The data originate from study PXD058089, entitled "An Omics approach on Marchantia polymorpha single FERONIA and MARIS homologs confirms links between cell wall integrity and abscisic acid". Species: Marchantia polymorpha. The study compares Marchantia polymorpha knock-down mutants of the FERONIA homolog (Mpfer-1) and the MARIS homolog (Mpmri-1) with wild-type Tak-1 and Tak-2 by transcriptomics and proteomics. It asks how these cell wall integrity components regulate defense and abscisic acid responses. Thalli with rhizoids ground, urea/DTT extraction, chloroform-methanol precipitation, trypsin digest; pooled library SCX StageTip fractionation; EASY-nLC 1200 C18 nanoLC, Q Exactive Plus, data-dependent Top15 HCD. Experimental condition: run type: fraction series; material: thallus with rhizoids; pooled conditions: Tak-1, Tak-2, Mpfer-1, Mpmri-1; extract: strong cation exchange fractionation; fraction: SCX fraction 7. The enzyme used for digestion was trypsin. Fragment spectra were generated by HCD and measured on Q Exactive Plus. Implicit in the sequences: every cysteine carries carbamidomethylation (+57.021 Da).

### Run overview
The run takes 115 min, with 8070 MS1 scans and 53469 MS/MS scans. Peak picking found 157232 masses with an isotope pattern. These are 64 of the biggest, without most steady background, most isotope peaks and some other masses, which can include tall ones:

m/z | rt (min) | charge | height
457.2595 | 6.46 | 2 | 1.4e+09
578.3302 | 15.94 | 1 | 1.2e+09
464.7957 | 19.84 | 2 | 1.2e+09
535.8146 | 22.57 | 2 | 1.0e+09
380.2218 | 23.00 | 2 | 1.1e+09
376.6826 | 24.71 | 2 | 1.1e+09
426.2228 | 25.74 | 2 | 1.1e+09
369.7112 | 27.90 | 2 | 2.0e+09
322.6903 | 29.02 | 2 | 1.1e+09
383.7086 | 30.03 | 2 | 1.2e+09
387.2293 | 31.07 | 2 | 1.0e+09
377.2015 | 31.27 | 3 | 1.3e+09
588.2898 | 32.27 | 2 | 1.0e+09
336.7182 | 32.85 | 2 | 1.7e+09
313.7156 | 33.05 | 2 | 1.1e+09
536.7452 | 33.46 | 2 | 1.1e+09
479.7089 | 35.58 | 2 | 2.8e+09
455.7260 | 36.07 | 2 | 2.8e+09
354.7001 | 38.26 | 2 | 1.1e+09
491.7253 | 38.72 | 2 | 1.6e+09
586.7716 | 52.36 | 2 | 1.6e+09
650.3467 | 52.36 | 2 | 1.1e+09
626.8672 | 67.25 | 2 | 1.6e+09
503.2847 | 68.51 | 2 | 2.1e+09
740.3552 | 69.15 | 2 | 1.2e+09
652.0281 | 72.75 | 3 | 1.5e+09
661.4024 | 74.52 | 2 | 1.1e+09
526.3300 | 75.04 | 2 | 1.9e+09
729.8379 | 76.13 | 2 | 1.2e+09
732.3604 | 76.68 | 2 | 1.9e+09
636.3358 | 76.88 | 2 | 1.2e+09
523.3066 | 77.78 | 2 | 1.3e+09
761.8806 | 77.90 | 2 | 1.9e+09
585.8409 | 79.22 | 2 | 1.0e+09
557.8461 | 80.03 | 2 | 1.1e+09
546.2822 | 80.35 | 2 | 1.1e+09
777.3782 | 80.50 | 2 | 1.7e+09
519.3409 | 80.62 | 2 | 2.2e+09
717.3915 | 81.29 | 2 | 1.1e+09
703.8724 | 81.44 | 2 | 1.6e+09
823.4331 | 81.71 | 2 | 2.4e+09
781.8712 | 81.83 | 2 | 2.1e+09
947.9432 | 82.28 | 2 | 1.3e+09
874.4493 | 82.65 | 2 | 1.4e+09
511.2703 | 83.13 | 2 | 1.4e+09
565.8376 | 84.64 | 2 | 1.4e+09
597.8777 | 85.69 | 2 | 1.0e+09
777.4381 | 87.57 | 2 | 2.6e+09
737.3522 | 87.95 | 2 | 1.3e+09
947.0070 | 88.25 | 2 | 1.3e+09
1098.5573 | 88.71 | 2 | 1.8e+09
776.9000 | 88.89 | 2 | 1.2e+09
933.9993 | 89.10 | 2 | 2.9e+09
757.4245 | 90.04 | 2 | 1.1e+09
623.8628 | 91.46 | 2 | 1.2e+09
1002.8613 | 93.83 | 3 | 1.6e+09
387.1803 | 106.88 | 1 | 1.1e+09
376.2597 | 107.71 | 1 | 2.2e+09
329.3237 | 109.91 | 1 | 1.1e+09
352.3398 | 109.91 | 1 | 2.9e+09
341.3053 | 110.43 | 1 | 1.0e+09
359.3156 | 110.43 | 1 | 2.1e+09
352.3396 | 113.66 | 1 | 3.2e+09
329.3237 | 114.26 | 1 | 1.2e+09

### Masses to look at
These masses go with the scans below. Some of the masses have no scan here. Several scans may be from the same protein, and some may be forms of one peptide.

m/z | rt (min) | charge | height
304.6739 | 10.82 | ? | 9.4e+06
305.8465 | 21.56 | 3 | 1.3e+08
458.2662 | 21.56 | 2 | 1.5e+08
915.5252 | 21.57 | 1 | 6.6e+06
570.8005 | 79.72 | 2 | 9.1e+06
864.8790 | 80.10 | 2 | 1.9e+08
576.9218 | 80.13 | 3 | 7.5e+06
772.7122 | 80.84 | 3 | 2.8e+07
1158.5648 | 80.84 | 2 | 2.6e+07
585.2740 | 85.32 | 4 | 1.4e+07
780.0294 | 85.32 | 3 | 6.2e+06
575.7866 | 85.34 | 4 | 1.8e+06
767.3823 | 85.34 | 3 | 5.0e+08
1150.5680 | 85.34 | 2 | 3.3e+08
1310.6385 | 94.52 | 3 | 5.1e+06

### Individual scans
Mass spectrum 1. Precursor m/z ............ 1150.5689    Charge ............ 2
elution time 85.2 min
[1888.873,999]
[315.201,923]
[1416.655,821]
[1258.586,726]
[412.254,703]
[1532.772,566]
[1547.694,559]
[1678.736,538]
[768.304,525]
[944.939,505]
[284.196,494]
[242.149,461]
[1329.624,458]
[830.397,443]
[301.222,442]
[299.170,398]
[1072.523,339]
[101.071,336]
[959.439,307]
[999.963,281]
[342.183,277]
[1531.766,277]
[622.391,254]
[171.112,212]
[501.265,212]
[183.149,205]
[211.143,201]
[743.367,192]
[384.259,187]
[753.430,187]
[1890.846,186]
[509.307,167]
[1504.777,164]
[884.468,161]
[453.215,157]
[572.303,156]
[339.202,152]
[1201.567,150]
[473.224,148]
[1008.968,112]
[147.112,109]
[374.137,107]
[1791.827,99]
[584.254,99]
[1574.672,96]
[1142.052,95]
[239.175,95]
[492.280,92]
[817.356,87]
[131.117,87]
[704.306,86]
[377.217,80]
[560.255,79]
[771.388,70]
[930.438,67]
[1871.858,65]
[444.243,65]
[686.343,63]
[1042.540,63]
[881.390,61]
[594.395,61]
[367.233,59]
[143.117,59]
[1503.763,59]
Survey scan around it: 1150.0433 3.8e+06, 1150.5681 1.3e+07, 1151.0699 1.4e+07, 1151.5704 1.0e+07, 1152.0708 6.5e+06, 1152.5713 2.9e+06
Rank 1: LGIQPIMMSAGELESGNAGEPAK (secure)
Identified fragments:
147.112: y1
315.201: y3
444.243: y4
501.265: y5
572.303: y6
686.343: y7
743.367: y8
830.397: y9
959.439: y10
1072.523: y11
1201.567: y12
1258.586: y13
1329.624: y14
1416.655: y15
1547.694: y16
1678.736: y17
1791.827: y18
1888.873: y19
944.939: y19^2
1008.968: y20^2
171.112: b2
284.196: b3
412.254: b4
509.307: b5
622.391: b6
753.430: b7
884.468: b8
1042.540: b10
1871.858: y19-NH3
999.963: y20-H2O^2
492.280: b5-NH3
143.117: a2
384.259: a4
594.395: a6
1142.052: prec-NH3^2
183.149: PI-CO internal
211.143: PI internal
242.149: IQ internal
299.170: GIQ internal
339.202: IQP internal
342.183: PIM internal
473.224: PIMM internal
560.255: PIMMS internal
101.071: Q immonium

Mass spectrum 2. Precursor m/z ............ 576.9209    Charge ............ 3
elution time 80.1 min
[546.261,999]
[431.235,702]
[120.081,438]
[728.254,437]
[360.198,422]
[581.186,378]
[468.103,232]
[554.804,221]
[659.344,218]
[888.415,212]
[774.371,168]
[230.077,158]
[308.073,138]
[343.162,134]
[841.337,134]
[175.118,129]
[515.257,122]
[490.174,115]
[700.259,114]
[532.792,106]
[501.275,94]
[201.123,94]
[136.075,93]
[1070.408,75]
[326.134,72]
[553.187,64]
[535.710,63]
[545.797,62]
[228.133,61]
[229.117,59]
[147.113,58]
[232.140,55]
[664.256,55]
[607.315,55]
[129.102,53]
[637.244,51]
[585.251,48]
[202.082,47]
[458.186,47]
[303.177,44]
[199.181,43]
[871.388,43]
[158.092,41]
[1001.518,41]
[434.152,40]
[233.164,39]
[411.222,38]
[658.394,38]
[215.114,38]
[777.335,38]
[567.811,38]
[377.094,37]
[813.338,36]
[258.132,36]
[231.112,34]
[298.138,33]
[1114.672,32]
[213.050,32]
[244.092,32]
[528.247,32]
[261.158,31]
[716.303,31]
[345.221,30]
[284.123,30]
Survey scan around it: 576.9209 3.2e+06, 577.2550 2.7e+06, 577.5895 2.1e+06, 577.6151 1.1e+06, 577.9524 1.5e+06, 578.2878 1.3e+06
Rank 1: M(ox)CCLFINDLDAGAGR (secure)
Identified fragments:
175.118: y1
232.140: y2
303.177: y3
360.198: y4
431.235: y5
546.261: y6
659.344: y7
774.371: y8
888.415: y9
308.073: b2
468.103: b3
581.186: b4
728.254: b5
841.337: b6
1070.408: b8
158.092: y1-NH3
215.114: y2-NH3
528.247: y6-H2O
871.388: y9-NH3
664.256: b5-CH4SO
777.335: b6-CH4SO
700.259: a5
813.338: a6
201.123: DL-CO internal
202.082: ND-CO internal
228.133: IN internal
229.117: DL internal
230.077: ND internal
233.164: LF-CO internal
244.092: DAG internal
261.158: LF internal
343.162: IND internal
434.152: CCL internal
458.186: NDLD internal
120.081: F immonium

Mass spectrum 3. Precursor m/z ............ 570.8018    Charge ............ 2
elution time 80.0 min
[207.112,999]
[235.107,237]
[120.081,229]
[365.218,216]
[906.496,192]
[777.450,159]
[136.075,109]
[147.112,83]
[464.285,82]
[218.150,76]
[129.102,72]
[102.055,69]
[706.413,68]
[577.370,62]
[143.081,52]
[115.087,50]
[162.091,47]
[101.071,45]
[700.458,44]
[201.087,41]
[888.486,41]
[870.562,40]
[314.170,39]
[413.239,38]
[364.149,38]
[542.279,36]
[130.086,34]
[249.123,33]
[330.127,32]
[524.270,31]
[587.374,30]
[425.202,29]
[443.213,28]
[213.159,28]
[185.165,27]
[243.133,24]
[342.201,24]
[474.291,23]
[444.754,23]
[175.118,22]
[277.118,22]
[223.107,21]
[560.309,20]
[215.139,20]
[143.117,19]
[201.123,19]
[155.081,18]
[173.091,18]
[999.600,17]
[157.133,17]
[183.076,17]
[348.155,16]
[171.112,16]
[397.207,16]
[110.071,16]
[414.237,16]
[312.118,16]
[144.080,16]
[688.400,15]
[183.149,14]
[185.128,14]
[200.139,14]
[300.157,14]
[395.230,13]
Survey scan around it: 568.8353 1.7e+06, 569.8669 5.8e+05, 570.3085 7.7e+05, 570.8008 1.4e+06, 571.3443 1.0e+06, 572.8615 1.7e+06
Rank 1: SFQ(deam)AELVFAK (secure)
Identified fragments:
147.112: y1
218.150: y2
365.218: y3
464.285: y4
577.370: y5
706.413: y6
777.450: y7
906.496: y8
235.107: b2
364.149: b3
129.102: y1-H2O
130.086: y1-NH3
200.139: y2-H2O
201.123: y2-NH3
688.400: y6-H2O
888.486: y8-H2O
207.112: a2
173.091: Q(deam)A-CO internal
185.165: LV-CO internal
201.087: Q(deam)A internal
213.159: LV internal
215.139: EL-CO internal
243.133: EL internal
249.123: FQ(deam)-CO internal
277.118: FQ(deam) internal
312.118: Q(deam)AE-H2O internal
314.170: AEL internal
330.127: Q(deam)AE internal
342.201: ELV internal
348.155: FQ(deam)A internal
413.239: AELV internal
443.213: Q(deam)AEL internal
102.055: E immonium
120.081: F immonium

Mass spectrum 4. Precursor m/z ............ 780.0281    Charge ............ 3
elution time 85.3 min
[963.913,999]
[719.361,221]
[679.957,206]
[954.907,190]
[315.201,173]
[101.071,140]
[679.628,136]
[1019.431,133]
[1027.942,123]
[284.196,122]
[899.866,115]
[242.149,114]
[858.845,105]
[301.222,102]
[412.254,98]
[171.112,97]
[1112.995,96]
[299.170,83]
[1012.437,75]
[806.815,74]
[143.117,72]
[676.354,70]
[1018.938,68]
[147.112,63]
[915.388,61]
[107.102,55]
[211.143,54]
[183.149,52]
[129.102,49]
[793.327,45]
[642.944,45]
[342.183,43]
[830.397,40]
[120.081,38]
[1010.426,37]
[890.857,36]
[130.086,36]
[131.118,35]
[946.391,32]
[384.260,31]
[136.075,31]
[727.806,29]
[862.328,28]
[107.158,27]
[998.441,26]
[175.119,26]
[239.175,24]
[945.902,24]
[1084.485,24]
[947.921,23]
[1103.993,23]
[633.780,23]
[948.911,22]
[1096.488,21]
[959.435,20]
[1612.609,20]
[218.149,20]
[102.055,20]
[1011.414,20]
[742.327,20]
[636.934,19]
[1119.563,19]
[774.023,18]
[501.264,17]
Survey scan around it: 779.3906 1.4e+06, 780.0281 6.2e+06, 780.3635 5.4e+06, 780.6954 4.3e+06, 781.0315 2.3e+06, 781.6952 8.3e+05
Compared with scan 1, the neutral mass is about 37.94 Da heavier. Recurring here: scan 1's b2, b3, b4, y1, y3, y5, y9 and y10. Moved by the same mass, divided by the ion's charge: that scan's y19^2 to 963.913, y20^2 to 1027.942.
Rank 1: LGIQPIMMSAGELESGNAGEPAK with a calcium ion in place of two protons (+37.947 Da); the site is not settled (probable)
Identified fragments:
147.112: y1
218.149: y2
315.201: y3
501.264: y5
830.397: y9
959.435: y10
727.806: y15^2
793.327: y16^2
858.845: y17^2
915.388: y18^2
963.913: y19^2
1027.942: y20^2
1084.485: y21^2
1112.995: y22^2
742.327: y22^3
171.112: b2
284.196: b3
412.254: b4
129.102: y1-H2O
130.086: y1-NH3
954.907: y19-H2O^2
1018.938: y20-H2O^2
1019.431: y20-NH3^2
1103.993: y22-H2O^2
143.117: a2
384.260: a4
774.023: prec-H2O^3
183.149: PI-CO internal
211.143: PI internal
242.149: IQ internal
299.170: GIQ internal
342.183: PIM internal
101.071: Q immonium
102.055: E immonium

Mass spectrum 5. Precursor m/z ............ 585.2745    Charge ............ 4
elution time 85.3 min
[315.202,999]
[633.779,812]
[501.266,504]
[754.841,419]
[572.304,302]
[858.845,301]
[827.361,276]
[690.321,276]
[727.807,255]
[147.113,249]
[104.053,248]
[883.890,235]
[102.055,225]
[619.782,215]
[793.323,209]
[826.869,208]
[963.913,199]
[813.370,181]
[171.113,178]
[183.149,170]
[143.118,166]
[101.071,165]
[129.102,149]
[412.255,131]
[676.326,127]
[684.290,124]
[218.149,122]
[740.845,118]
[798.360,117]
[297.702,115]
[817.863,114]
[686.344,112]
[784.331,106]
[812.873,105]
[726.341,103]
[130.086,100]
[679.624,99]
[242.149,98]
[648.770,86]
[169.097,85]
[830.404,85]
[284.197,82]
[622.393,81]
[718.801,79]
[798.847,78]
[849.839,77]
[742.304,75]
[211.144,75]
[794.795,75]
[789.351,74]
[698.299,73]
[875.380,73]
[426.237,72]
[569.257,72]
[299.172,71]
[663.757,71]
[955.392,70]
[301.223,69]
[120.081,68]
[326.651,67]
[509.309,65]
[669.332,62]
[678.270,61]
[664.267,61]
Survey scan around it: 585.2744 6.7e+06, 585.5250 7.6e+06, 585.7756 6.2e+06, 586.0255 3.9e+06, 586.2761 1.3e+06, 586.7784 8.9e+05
Same neutral mass as scan 4, at another charge and at about the same time. Recurring here: that scan's y2, y3, y5, y9, y15^2, y16^2, y17^2 and y19^2.
Rank 1: LGIQPIMMSAGELESGNAGEPAK and a calcium ion in place of two protons (+37.947 Da), position not fixed by the fragments (probable)
Identified fragments:
147.113: y1
218.149: y2
315.202: y3
501.266: y5
572.304: y6
686.344: y7
830.404: y9
648.770: y13^2
684.290: y14^2
727.807: y15^2
793.323: y16^2
858.845: y17^2
963.913: y19^2
171.113: b2
284.197: b3
412.255: b4
509.309: b5
622.393: b6
129.102: y1-H2O
130.086: y1-NH3
426.237: y4-H2O
726.341: y8-NH3
813.370: y9-NH3
718.801: y15-H2O^2
849.839: y17-H2O^2
143.118: a2
169.097: PA internal
183.149: PI-CO internal
211.144: PI internal
242.149: IQ internal
299.172: GIQ internal
101.071: Q immonium
102.055: E immonium
104.053: M immonium

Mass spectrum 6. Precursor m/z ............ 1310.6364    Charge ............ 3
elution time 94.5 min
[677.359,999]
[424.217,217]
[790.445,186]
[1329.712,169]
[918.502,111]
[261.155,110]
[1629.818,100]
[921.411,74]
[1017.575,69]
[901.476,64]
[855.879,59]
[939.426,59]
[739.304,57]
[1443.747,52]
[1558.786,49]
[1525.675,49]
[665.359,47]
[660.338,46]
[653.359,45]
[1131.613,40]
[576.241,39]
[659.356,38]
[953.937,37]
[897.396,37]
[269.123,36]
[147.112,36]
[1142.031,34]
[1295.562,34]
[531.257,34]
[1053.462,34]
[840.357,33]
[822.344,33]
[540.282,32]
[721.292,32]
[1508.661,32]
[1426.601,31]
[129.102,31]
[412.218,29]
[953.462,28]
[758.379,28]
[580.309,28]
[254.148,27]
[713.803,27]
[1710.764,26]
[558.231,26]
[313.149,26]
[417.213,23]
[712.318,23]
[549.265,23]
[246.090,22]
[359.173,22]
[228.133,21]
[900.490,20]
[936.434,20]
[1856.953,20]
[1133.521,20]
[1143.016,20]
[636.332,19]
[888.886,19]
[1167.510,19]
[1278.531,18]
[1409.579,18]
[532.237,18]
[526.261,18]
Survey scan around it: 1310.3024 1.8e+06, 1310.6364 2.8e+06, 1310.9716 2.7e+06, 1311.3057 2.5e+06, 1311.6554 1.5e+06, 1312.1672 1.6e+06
Rank 1: MGGTTQYTVNNQMVNATLM(ox)NIADNPTNVQLPGVYNK picked at isotope +2 (probable)
Identified fragments:
147.112: y1
261.155: y2
424.217: y3
580.309: y5
677.359: y6
790.445: y7
918.502: y8
1017.575: y9
1131.613: y10
1329.712: y12
665.359: y12^2
1443.747: y13
1558.786: y14
1629.818: y15
1856.953: y17
246.090: b3
576.241: b6
739.304: b7
840.357: b8
939.426: b9
1053.462: b10
1167.510: b11
1295.562: b12
1426.601: b13
1525.675: b14
1710.764: b16
129.102: y1-H2O
660.338: y6-NH3
901.476: y8-NH3
558.231: b6-H2O
721.292: b7-H2O
822.344: b8-H2O
921.411: b9-H2O
1278.531: b12-NH3
1409.579: b13-NH3
1508.661: b14-NH3
228.133: NI internal
254.148: PGV internal
313.149: NPT internal
359.173: QMV internal
412.218: PTNV internal
417.213: PGVY internal
531.257: PGVYN internal
653.359: PTNVQL internal

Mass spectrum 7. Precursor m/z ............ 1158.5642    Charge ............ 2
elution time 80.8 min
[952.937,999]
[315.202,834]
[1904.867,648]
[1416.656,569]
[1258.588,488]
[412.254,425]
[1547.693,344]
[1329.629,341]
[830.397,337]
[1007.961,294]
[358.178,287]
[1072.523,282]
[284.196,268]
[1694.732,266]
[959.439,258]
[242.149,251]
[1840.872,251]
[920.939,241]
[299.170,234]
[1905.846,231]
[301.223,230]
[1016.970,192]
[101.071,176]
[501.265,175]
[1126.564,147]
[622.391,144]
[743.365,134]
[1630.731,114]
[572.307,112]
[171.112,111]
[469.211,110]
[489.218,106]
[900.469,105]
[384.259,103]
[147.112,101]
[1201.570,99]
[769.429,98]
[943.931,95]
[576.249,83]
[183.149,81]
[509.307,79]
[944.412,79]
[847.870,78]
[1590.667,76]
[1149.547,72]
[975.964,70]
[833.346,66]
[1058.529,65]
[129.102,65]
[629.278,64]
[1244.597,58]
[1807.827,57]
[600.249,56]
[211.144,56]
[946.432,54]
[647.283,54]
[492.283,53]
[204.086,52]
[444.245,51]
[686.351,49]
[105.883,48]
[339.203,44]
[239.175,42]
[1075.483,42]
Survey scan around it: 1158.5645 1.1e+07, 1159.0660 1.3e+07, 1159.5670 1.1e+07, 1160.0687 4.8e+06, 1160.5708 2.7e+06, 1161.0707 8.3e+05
Compared with scan 1, this peptide measures about 15.99 Da heavier. The peaks in common include that scan's y9, y10, y11, y12, y13, y14, y15 and y16. Shifted by that mass: that scan's b7 to 769.429, b8 to 900.469, b10 to 1058.529, y17 to 1694.732, y18 to 1807.827.
Rank 1: LGIQPIM(ox)MSAGELESGNAGEPAK (secure)
Identified fragments:
147.112: y1
315.202: y3
444.245: y4
501.265: y5
572.307: y6
686.351: y7
743.365: y8
830.397: y9
959.439: y10
1072.523: y11
1201.570: y12
1258.588: y13
1329.629: y14
1416.656: y15
1547.693: y16
1694.732: y17
847.870: y17^2
1807.827: y18
1904.867: y19
952.937: y19^2
1016.970: y20^2
171.112: b2
284.196: b3
412.254: b4
509.307: b5
622.391: b6
769.429: b7
900.469: b8
1058.529: b10
1244.597: b12
129.102: y1-H2O
1630.731: y17-CH4SO
1840.872: y19-CH4SO
920.939: y19-CH4SO^2
943.931: y19-H2O^2
1007.961: y20-H2O^2
492.283: b5-NH3
384.259: a4
1126.564: prec-CH4SO^2
1149.547: prec-H2O^2
183.149: PI-CO internal
211.144: PI internal
242.149: IQ internal
299.170: GIQ internal
339.203: IQP internal
358.178: PIM(ox) internal
489.218: PIM(ox)M internal
576.249: PIM(ox)MS internal
647.283: PIM(ox)MSA internal
101.071: Q immonium

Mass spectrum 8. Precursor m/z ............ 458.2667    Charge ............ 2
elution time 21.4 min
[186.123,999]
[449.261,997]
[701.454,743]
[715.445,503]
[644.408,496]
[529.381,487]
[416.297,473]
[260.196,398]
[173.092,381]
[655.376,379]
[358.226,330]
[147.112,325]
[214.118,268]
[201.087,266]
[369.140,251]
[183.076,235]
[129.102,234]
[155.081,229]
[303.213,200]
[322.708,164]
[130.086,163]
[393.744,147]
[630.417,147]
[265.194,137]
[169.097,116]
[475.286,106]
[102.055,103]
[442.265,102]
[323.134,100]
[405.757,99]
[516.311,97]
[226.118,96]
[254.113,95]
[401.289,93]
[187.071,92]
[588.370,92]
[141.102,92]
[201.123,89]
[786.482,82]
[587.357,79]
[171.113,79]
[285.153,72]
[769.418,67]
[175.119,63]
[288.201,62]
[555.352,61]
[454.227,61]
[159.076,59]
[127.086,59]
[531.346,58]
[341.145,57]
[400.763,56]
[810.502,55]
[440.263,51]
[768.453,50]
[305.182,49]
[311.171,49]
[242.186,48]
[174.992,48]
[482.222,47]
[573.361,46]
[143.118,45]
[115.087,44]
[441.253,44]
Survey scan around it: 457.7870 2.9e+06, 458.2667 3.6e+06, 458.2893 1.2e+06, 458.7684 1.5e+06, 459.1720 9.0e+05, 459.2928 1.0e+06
Rank 1: EAADIIRK (secure)
Identified fragments:
147.112: y1
303.213: y2
416.297: y3
529.381: y4
265.194: y4^2
644.408: y5
322.708: y5^2
715.445: y6
358.226: y6^2
786.482: y7
393.744: y7^2
201.087: b2
769.418: b7
129.102: y1-H2O
130.086: y1-NH3
183.076: b2-H2O
254.113: b3-H2O
369.140: b4-H2O
482.222: b5-H2O
102.055: a1
173.092: a2
449.261: prec-H2O^2
159.076: AD-CO internal
187.071: AD internal

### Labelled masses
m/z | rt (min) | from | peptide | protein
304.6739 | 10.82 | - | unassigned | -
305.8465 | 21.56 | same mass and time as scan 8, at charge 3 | EAADIIRK | Ribulose bisphosphate carboxylase/oxygenase activase, chloroplastic (A0A176WIP6)
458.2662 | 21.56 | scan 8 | EAADIIRK | Ribulose bisphosphate carboxylase/oxygenase activase, chloroplastic (A0A176WIP6)
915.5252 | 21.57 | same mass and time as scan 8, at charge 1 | EAADIIRK | Ribulose bisphosphate carboxylase/oxygenase activase, chloroplastic (A0A176WIP6)
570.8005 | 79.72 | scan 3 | SFQ(deam)AELVFAK | Ribulose bisphosphate carboxylase/oxygenase activase, chloroplastic (A0A176WIP6)
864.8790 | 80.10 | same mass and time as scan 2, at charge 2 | M(ox)CCLFINDLDAGAGR | Ribulose bisphosphate carboxylase/oxygenase activase, chloroplastic (A0A176WIP6)
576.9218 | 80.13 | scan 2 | M(ox)CCLFINDLDAGAGR | Ribulose bisphosphate carboxylase/oxygenase activase, chloroplastic (A0A176WIP6)
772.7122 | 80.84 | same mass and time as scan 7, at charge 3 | LGIQPIM(ox)MSAGELESGNAGEPAK | Ribulose bisphosphate carboxylase/oxygenase activase, chloroplastic (A0A176WIP6)
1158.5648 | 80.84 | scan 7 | LGIQPIM(ox)MSAGELESGNAGEPAK | Ribulose bisphosphate carboxylase/oxygenase activase, chloroplastic (A0A176WIP6)
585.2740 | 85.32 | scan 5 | LGIQPIMMSAGELESGNAGEPAK and a calcium ion in place of two protons (+37.947 Da), position not fixed by the fragments | Ribulose bisphosphate carboxylase/oxygenase activase, chloroplastic (A0A176WIP6)
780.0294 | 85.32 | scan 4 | LGIQPIMMSAGELESGNAGEPAK with a calcium ion in place of two protons (+37.947 Da) (unlocalised) | Ribulose bisphosphate carboxylase/oxygenase activase, chloroplastic (A0A176WIP6)
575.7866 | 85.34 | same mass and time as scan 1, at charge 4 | LGIQPIMMSAGELESGNAGEPAK | Ribulose bisphosphate carboxylase/oxygenase activase, chloroplastic (A0A176WIP6)
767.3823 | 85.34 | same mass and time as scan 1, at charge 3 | LGIQPIMMSAGELESGNAGEPAK | Ribulose bisphosphate carboxylase/oxygenase activase, chloroplastic (A0A176WIP6)
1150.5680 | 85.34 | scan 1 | LGIQPIMMSAGELESGNAGEPAK | Ribulose bisphosphate carboxylase/oxygenase activase, chloroplastic (A0A176WIP6)
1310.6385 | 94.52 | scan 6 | MGGTTQYTVNNQMVNATLM(ox)NIADNPTNVQLPGVYNK picked at isotope +2 | Ribulose bisphosphate carboxylase/oxygenase activase, chloroplastic (A0A176WIP6)

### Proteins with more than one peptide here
- Scans 1, 2, 3, 4, 5, 6, 7 and 8: 5 peptides of Ribulose bisphosphate carboxylase/oxygenase activase, chloroplastic (AXG93_3242s1460, A0A176WIP6). These scans cover residues 172-204, 212-219 and 223-273 of its 479 residues.